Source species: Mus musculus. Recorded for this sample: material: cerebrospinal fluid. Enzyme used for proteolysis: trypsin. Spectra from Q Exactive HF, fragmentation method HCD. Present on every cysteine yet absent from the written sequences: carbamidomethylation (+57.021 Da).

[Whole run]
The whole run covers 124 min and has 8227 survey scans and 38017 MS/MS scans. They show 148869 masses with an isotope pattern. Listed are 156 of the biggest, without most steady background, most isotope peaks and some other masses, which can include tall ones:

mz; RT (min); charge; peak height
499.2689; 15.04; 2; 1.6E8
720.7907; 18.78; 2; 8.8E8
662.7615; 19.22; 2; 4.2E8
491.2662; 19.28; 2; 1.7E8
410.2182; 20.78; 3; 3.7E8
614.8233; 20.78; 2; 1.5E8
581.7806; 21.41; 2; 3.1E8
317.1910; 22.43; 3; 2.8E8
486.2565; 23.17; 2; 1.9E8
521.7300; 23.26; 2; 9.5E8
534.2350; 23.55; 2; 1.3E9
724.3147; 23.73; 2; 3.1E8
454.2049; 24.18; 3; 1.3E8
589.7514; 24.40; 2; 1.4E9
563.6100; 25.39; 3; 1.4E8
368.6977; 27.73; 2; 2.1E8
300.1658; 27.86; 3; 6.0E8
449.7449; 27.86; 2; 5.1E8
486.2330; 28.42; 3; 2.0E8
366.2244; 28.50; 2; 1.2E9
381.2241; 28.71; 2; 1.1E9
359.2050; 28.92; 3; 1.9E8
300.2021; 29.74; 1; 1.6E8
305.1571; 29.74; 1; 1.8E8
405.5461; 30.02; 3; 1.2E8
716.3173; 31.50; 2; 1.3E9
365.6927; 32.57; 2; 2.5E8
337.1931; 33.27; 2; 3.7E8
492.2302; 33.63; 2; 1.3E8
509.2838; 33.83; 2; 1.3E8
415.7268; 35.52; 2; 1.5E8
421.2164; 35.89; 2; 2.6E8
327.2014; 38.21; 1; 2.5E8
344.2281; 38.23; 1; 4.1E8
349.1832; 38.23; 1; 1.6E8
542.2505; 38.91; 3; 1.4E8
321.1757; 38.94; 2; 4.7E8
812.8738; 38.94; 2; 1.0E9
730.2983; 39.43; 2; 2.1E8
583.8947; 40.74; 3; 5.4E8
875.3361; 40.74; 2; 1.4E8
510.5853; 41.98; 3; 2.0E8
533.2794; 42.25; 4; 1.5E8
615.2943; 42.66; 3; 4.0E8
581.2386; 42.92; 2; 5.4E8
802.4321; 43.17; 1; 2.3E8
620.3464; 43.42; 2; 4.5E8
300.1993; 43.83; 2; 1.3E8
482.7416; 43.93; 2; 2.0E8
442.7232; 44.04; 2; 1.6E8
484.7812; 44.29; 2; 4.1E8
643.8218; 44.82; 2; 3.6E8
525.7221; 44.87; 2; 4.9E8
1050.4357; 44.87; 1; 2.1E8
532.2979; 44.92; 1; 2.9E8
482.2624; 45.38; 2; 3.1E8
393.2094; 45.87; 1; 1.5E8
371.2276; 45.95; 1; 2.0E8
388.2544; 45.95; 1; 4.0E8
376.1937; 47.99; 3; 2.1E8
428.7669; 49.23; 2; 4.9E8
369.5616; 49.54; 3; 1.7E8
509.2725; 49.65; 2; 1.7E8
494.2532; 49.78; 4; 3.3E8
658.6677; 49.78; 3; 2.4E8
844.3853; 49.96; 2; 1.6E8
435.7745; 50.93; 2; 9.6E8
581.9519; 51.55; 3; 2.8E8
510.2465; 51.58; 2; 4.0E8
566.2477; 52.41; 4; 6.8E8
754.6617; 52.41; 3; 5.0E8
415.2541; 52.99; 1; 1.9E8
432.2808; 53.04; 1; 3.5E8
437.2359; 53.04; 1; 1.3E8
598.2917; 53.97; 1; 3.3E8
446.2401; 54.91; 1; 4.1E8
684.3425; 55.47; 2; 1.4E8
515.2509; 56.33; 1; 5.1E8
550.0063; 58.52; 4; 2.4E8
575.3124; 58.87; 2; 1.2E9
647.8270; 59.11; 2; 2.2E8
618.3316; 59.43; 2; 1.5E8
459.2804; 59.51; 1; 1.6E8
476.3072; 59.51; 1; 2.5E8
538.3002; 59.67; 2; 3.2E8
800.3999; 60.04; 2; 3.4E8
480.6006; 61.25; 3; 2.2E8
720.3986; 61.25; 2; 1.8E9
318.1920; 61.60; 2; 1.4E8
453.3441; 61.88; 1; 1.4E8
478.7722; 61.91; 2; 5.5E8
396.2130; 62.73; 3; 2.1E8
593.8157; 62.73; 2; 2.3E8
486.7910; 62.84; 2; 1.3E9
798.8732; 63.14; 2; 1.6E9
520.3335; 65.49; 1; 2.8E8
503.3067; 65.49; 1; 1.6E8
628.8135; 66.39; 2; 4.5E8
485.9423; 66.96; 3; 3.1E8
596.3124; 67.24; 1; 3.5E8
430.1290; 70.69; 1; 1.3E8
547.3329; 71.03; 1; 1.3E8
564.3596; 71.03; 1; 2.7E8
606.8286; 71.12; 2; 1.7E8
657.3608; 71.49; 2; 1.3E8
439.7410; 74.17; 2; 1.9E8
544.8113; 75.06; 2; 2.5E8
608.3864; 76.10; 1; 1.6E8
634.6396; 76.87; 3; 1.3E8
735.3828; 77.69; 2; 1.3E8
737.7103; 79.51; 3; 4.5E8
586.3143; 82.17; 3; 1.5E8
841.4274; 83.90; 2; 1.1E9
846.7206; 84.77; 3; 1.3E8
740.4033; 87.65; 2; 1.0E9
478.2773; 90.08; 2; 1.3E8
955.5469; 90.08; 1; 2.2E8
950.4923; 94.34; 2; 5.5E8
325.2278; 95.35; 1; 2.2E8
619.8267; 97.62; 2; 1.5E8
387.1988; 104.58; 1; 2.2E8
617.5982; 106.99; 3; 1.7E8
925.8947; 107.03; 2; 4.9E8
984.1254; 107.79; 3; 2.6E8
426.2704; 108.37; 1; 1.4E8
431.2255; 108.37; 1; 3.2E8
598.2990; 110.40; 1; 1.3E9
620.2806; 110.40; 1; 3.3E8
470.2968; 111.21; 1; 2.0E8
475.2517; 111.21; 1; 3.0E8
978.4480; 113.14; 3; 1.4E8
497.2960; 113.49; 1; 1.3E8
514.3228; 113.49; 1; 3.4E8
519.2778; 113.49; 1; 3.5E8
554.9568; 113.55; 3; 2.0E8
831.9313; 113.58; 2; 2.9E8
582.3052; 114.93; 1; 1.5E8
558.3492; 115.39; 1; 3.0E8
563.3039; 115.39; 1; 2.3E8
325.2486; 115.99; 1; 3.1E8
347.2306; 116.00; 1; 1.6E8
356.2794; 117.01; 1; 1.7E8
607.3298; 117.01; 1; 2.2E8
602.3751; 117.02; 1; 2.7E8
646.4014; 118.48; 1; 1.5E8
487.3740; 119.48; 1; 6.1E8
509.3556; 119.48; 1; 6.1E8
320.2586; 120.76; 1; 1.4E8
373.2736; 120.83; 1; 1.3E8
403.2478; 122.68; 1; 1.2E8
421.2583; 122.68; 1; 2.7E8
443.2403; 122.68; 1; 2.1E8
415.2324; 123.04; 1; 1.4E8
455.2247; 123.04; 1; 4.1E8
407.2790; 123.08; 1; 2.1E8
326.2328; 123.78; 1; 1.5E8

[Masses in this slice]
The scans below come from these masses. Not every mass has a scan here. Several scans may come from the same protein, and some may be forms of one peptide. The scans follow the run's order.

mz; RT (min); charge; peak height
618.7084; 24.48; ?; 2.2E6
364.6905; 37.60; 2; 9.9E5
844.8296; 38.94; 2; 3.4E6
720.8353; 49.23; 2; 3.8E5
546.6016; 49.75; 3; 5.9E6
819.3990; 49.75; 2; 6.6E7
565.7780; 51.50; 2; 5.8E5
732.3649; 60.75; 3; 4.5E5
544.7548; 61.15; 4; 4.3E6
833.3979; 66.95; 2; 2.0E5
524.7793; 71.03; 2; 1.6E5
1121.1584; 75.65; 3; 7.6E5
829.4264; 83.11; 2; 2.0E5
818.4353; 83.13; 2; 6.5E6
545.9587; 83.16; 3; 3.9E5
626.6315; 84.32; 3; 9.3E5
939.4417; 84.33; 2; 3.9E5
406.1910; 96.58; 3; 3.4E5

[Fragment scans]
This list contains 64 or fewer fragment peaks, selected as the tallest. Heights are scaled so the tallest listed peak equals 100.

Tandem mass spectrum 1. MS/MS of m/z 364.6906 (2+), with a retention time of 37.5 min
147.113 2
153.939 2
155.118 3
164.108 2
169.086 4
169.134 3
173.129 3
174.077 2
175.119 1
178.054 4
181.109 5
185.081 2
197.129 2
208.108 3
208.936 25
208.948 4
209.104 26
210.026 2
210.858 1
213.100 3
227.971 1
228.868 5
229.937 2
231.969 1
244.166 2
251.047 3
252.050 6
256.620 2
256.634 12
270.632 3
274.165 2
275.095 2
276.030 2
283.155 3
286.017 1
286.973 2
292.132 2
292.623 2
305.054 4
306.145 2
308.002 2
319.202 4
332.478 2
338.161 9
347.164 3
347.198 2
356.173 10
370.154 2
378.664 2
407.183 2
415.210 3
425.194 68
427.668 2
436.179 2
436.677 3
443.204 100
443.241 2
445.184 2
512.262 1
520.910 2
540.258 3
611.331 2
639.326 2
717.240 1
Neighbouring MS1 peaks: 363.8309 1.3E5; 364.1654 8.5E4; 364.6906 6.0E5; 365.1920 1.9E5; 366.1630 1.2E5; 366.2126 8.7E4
Fragment matches: int. PV-CO 169.134 | a2 181.109 | int. PV 197.129 | b2 209.104 | b4-H2O(2+) 213.100 | b5(2+) 270.632 | int. AFS 306.145 | b3-H2O 338.161 | b3 356.173 | a4 415.210 | b4-H2O 425.194 | b4 443.204 | a5 512.262 | b5 540.258 | a6 611.331 | b6 639.326
Peptide matches:
  HAFSPVA (likely, 80%)
  something else (unlikely, 20%)

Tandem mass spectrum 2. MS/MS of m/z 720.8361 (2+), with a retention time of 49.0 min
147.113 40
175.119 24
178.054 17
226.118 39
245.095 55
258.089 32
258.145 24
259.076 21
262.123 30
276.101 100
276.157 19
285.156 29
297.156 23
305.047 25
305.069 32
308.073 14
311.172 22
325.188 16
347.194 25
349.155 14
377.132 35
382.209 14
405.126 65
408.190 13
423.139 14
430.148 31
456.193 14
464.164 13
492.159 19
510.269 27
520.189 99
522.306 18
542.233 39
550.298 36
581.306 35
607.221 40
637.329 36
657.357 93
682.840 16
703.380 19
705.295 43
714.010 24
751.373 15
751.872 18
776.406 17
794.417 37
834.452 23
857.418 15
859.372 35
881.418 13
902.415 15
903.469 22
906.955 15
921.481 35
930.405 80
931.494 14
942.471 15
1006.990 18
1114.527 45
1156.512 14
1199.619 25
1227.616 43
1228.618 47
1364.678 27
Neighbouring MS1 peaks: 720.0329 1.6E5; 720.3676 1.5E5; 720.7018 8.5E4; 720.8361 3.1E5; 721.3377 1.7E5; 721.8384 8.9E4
Fragment matches: int. PGA 226.118 | y2-H2O 258.089 | y2 276.101 | b3 285.156 | int. PGAA 297.156 | int. AGPV 325.188 | b4 382.209 | y3-H2O 405.126 | y3 423.139 | y4-CH4SO 456.193 | int. SPM(+15.99)C 492.159 | b6 510.269 | y4 520.189 | b7 581.306 | y5 607.221 | b10 834.452 | b11-H2O 903.469 | b11 921.481 | y12 1156.512
Peptide matches:
  VGQPGAAGPVSPM(+15.99)CP (confident, 98%)

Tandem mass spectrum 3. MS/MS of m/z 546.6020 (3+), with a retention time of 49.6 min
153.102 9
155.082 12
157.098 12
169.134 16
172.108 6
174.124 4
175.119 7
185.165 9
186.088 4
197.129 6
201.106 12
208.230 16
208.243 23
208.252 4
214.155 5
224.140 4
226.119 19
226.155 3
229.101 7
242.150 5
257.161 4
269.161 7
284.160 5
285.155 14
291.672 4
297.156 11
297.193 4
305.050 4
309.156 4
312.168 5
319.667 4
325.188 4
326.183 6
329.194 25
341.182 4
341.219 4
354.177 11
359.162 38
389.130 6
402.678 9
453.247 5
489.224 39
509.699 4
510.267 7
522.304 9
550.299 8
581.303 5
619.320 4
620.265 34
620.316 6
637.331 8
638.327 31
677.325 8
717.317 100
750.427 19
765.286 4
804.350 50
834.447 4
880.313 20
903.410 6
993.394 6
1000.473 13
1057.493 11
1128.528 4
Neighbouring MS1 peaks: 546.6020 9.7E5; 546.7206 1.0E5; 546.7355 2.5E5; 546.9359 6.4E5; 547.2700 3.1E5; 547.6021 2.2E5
Against scan 2, this peptide measures about 197.13 Da heavier. The peaks in common include that scan's b3, b6, b7 and b10. Shifted by that mass: scan 2's y3 to 620.265 (y5 here), y4 to 717.317 (y6 here), y5 to 804.350 (y7 here).
Fragment matches: int. PG 155.082 | b2 157.098 | int. PV-CO 169.134 | y1 175.119 | int. GQ 186.088 | int. PV 197.129 | int. PM-CO 201.106 | int. QP 226.119 | int. PM 229.101 | a3 257.161 | int. PVS 284.160 | b3 285.155 | int. PGAA 297.156 | y3-NH3 312.168 | int. AGPV 325.188 | y3 329.194 | int. GPVS 341.182 | int. QPGA 354.177 | y6(2+) 359.162 | int. PMC 389.130 | y7(2+) 402.678 | y4 489.224 | b6 510.267 | b7 581.303 | y5 620.265 | b8-H2O 620.316 | b8 638.327 | y14(2+) 677.325 | y6 717.317 | y7 804.350 | b10 834.447 | y8 903.410 | y9 1000.473 | y10 1057.493 | y11 1128.528
Peptide matches:
  VGQPGAAGPVSPMCPGR (confident, 99%)

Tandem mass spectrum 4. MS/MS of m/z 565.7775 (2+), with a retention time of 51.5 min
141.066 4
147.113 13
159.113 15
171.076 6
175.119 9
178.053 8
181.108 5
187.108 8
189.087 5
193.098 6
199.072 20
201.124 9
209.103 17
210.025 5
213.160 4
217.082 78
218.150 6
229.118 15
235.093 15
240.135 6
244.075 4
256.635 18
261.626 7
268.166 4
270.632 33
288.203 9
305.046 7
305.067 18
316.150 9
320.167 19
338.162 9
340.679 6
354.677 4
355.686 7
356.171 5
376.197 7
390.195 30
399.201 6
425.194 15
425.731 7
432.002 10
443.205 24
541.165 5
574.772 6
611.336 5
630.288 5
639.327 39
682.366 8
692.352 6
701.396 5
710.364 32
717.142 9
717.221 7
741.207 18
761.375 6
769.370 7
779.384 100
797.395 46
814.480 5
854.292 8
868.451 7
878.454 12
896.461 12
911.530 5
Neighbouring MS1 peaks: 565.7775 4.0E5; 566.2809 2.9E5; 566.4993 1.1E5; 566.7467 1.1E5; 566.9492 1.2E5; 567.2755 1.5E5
Fragment matches: int. SV-CO 159.113 | a2 181.108 | int. SV 187.108 | int. VE-CO 201.124 | b2 209.103 | y2-H2O 217.082 | int. VE 229.118 | y2 235.093 | b5-H2O(2+) 261.626 | int. PVA 268.166 | b5(2+) 270.632 | y3-H2O 316.150 | b6(2+) 320.167 | b3-H2O 338.162 | b7(2+) 355.686 | b3 356.171 | b8-H2O(2+) 390.195 | b8(2+) 399.201 | b4-H2O 425.194 | b4 443.205 | b6 639.327 | a7 682.366 | b7-H2O 692.352 | b7 710.364 | b8-H2O 779.384 | b8 797.395 | b9-H2O 878.454 | b9 896.461
Peptide matches:
  HAFSPVASVES (confident, 99%)

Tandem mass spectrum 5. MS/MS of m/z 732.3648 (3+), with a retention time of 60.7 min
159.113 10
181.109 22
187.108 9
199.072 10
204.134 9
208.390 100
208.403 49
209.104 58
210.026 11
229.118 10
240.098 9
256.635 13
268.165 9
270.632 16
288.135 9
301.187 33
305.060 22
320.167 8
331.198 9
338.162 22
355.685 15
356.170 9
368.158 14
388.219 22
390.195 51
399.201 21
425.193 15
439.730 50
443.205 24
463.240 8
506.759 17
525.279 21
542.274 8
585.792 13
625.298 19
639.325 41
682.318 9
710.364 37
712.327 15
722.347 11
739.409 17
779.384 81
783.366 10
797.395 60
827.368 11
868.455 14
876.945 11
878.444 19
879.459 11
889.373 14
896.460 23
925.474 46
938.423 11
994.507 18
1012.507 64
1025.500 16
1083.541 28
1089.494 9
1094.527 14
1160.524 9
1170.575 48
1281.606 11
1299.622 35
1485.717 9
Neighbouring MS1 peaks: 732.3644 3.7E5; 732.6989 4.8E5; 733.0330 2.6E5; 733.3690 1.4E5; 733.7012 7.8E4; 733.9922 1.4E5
Fragment matches: -
Peptide matches: not identified

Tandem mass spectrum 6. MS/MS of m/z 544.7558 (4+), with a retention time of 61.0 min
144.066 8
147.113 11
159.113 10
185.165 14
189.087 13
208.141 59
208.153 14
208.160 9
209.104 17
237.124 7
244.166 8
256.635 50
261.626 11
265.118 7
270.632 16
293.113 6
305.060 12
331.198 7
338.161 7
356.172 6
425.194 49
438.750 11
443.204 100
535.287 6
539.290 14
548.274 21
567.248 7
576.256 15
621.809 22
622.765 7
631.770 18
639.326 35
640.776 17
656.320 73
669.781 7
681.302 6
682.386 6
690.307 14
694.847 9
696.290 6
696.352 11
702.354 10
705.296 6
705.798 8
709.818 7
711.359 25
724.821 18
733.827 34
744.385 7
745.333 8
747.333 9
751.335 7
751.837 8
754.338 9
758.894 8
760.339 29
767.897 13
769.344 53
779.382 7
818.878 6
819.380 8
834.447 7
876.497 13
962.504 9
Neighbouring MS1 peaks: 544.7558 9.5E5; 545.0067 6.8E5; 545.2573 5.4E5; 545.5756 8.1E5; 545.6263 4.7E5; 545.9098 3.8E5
Relative to scan 4, this peptide measures about 1045.45 Da heavier. The peaks in common include that scan's b2, b3, b4, b5(2+) and b6.
Fragment matches: y1 147.113 | b2 209.104 | y2 244.166 | b5-H2O(2+) 261.626 | b5(2+) 270.632 | y3 331.198 | b3-H2O 338.161 | b3 356.172 | y7(2+) 425.194 | b4 443.204 | y11-H2O(2+) 567.248 | y11(2+) 576.256 | y12-H2O(2+) 631.770 | b6 639.326 | y12(2+) 640.776 | y13-H2O(2+) 681.302 | y6 682.386 | y13(2+) 690.307 | y14-H2O(2+) 724.821 | y14(2+) 733.827 | y15-H2O(2+) 760.339 | y15(2+) 769.344 | b8-H2O 779.382 | y16(2+) 818.878 | y16(2+)+i 819.380
Peptide matches:
  HAFSPVASVESASGETLHSPK plus a calcium ion in place of two protons (+37.947 Da), site not determined (probable, 90%)

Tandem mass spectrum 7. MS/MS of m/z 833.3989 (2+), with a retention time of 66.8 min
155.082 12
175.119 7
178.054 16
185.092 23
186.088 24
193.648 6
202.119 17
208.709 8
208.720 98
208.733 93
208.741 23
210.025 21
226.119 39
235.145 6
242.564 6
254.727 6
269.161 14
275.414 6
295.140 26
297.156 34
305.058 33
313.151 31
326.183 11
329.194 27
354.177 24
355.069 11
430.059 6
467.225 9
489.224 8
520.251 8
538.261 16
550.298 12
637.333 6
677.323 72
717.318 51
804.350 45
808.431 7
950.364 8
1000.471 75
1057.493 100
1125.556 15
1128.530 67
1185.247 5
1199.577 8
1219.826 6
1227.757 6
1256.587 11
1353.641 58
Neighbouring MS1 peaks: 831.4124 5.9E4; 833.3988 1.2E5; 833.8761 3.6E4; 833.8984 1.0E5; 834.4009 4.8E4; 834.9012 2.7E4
Relative to scan 3, this peptide measures about 28.00 Da heavier. The peaks in common include scan 3's y3, y4, y6, y7, y9, y10, y11 and y14(2+). Moved by the same mass: that scan's b2 to 185.092, b3 to 313.151, b6 to 538.261.
Fragment matches: int. PG 155.082 | y1 175.119 | b2 185.092 | int. GQ 186.088 | int. QP 226.119 | b3-H2O 295.140 | int. PGAA 297.156 | b3 313.151 | y3 329.194 | int. QPGA 354.177 | b5 467.225 | y4 489.224 | b6-H2O 520.251 | b6 538.261 | y14(2+) 677.323 | y6 717.318 | y7 804.350 | y9 1000.471 | y10 1057.493 | y11 1128.530 | y12 1199.577 | y13 1256.587 | y14 1353.641
Peptide matches:
  (+27.99)-VGQPGAAGPVSPMCPGR (likely, 70%)
  something else (unlikely, 30%)

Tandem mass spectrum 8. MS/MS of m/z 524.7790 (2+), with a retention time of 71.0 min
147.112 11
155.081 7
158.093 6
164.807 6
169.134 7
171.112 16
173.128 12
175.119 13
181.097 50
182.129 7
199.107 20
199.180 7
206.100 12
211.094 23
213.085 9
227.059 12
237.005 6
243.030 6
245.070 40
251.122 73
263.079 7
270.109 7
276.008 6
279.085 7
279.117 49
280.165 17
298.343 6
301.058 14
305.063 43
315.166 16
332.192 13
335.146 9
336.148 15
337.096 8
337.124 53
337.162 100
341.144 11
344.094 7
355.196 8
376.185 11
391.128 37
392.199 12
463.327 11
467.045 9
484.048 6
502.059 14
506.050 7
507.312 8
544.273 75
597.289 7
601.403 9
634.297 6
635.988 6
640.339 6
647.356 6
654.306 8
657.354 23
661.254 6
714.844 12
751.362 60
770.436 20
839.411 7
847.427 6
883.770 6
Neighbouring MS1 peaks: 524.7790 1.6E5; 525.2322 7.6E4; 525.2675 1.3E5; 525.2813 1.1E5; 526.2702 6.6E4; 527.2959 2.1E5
Fragment matches: y1 147.112 | a2 251.122 | b2 279.117 | y3-NH3 315.166 | y3 332.192 | int. PDQ 341.144 | b3 392.199 | y5 544.273 | y6 657.354 | y7 770.436
Peptide matches:
  MFILPDQGK (confident, 98%)

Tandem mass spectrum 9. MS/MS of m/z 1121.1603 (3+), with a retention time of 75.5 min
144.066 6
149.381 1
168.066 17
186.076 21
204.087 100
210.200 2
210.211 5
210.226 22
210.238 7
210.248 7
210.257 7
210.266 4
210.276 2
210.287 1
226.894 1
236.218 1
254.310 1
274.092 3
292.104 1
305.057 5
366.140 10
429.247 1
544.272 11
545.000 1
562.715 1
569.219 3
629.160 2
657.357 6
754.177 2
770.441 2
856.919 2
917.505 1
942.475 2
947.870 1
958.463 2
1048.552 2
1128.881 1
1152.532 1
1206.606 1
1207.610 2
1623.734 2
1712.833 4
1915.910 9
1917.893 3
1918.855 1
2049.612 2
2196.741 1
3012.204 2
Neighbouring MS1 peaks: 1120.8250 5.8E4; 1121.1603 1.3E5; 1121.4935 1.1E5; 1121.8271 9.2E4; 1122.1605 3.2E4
Fragment matches: HexNAc fragment oxonium 144.066 | HexNAc-2H2O oxonium 168.066 | HexNAc-H2O oxonium 186.076 | HexNAc oxonium 204.087 | HexHexNAc oxonium 366.140 | y5 544.272 | y6 657.357 | y7 770.441 | Y0(2+) 856.919 | y8 917.505 | Y1(2+) 958.463 | y9 1048.552 | b11-NH3 1152.532 | y11 1206.606 | y11+i 1207.610 | Y0 1712.833 | Y1 1915.910
Peptide matches:
  YTGNASAMFILPDQGK with an N-glycan of about 1648 Da, composition not settled, taking the precursor as the M+1 isotope peak (probable, 90%)

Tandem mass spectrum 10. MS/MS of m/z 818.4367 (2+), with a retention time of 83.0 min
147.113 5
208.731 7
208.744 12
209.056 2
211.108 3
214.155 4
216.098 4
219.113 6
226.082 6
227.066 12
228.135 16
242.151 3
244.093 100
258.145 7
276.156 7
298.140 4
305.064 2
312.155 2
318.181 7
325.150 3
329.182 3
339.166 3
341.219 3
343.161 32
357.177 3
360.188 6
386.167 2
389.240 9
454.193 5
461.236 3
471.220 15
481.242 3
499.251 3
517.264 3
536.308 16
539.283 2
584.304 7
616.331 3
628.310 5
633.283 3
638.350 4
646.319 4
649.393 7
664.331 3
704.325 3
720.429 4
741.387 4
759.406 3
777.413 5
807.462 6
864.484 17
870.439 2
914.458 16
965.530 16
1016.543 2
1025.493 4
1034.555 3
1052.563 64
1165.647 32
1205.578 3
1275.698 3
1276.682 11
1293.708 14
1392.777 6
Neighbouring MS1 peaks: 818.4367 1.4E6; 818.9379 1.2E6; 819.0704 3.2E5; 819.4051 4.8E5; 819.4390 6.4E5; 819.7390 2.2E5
Fragment matches: y1 147.113 | int. QI-CO 214.155 | a2 216.098 | b2-H2O 226.082 | b2-NH3 227.066 | int. QV 228.135 | int. QI 242.151 | b2 244.093 | y2-H2O 258.145 | y2 276.156 | b3-H2O 325.150 | int. QIS 329.182 | int. VQI 341.219 | b3 343.161 | y3 389.240 | b4-NH3 454.193 | b4 471.220 | y4 536.308 | b5 584.304 | y12-H2O(2+) 638.350 | y5 649.393 | y6 720.429 | y7 807.462 | y8 864.484 | y9 965.530 | y10-H2O 1034.555 | y10 1052.563 | y11 1165.647 | y12-H2O 1275.698 | y12-NH3 1276.682 | y12 1293.708 | y13 1392.777
Peptide matches:
  DQVQISTGSALFIEK (confident, 99%)

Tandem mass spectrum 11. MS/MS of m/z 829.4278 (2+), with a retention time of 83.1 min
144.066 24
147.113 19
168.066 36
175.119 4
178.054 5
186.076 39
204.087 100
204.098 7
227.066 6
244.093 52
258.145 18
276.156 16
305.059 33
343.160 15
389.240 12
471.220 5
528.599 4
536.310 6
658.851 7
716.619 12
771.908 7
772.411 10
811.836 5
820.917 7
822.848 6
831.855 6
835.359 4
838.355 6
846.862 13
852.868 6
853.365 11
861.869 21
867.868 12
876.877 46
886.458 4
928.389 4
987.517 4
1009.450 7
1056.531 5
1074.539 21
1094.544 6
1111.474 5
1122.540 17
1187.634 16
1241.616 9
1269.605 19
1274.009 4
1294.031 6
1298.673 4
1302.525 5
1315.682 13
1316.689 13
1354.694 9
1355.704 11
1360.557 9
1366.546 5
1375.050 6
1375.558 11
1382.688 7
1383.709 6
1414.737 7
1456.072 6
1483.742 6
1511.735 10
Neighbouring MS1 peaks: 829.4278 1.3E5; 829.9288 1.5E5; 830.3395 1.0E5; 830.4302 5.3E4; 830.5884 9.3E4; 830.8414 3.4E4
Fragment matches: -
Peptide matches: unidentified

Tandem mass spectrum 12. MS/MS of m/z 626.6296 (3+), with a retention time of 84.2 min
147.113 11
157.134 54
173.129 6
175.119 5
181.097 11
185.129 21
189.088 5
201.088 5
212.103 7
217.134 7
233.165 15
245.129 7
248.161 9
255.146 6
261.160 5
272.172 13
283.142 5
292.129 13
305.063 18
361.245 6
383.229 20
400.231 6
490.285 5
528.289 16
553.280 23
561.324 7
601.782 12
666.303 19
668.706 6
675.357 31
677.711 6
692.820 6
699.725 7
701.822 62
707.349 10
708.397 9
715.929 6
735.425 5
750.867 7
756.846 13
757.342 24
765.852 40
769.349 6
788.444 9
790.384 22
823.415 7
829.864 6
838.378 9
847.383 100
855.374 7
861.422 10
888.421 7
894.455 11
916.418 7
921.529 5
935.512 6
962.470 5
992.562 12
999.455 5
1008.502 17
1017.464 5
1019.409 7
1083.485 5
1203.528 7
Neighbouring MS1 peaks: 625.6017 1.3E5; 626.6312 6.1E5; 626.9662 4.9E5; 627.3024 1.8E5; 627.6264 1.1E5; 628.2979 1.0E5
Fragment matches: a2 157.134 | y1 175.119 | b2 185.129 | y2-NH3 255.146 | y2 272.172 | int. YQ 292.129 | y3 400.231 | y4 528.289 | y11(2+) 666.303 | y5 675.357 | y12-H2O(2+) 692.820 | y12(2+) 701.822 | y13-H2O(2+) 756.846 | y13-NH3(2+) 757.342 | y13(2+) 765.852 | b7 769.349 | y6 790.384 | y14-H2O(2+) 838.378 | y14(2+) 847.383 | y7 861.422 | a8 888.421 | b8 916.418 | y8 962.470 | b9-H2O 999.455 | b9 1017.464 | b11 1203.528
Peptide matches:
  ALYQAEAFTADFQQPR and a sodium ion in place of a proton (+21.982 Da), position not fixed by the fragments (probable, 90%)

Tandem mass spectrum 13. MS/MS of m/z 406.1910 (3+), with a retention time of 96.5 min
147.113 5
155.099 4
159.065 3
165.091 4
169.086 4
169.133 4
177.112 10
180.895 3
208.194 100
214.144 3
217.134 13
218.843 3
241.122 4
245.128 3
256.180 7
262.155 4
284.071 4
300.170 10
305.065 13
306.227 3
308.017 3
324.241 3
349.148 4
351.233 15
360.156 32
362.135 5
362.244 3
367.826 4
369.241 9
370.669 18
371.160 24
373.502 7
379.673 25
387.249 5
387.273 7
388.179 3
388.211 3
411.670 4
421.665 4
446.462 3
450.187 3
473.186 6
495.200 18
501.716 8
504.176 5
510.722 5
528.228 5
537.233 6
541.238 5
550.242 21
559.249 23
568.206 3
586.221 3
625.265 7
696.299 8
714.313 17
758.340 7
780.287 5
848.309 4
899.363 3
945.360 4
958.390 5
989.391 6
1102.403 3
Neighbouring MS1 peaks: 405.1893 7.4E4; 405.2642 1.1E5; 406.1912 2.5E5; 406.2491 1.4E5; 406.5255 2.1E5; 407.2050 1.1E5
Fragment matches: y1 147.113 | a2 169.133 | int. PFD 360.156 | y6-H2O(2+) 370.669 | y6-NH3(2+) 371.160 | y6(2+) 379.673 | y8-H2O(2+) 501.716 | y8(2+) 510.722 | y9-H2O(2+) 550.242 | y9(2+) 559.249 | y6 758.340
Peptide matches:
  VPFDPLDTFK and a calcium ion in place of two protons (+37.947 Da), position not fixed by the fragments (possible, 40%)
  something else (possible, 60%)

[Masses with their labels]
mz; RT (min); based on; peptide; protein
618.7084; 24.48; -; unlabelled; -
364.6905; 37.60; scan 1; HAFSPVA (uncertain); Ahsg, if the peptide is right
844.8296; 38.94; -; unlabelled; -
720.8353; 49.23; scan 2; VGQPGAAGPVSPM(+15.99)CP; Ahsg
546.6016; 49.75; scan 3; VGQPGAAGPVSPMCPGR; Ahsg
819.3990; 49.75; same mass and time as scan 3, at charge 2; VGQPGAAGPVSPMCPGR; Ahsg
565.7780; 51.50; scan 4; HAFSPVASVES; Ahsg
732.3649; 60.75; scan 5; unlabelled; -
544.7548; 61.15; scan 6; HAFSPVASVESASGETLHSPK with a calcium ion in place of two protons (+37.947 Da) (unlocalised); Ahsg
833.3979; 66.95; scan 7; (+27.99)-VGQPGAAGPVSPMCPGR (uncertain); Ahsg, if the peptide is right
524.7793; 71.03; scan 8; MFILPDQGK; a variant or close relative of Serpina3n
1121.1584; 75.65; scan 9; YTGNASAMFILPDQGK carrying about 1648 Da of N-glycan of unsettled composition, taking the precursor as the M+1 isotope peak; a variant or close relative of Serpina3n
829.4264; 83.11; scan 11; unlabelled; -
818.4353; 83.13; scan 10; DQVQISTGSALFIEK; Serpina3n
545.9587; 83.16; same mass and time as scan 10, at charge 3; DQVQISTGSALFIEK; Serpina3n
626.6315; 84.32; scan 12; ALYQAEAFTADFQQPR with a sodium ion in place of a proton (+21.982 Da); the site is not settled; a variant or close relative of Serpina3n
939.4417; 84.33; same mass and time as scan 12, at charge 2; ALYQAEAFTADFQQPR, carrying a sodium ion in place of a proton (+21.982 Da) at an undetermined site; a variant or close relative of Serpina3n
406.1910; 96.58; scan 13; VPFDPLDTFK with a calcium ion in place of two protons (+37.947 Da) (unlocalised) (only a guess); Serpina3n, if the peptide is right

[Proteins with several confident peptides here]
- Scans 2, 3, 4 and 6: 4 peptides of Alpha-2-HS-glycoprotein (Ahsg, P29699). These scans cover residues 302-339 of its 345 residues. Scans 1 and 7 may belong here too.
- Scans 8, 9, 10 and 12: 4 peptides of Serine protease inhibitor A3N (Serpina3n, Q91WP6) or of its close relatives. Scan 13 may belong here too.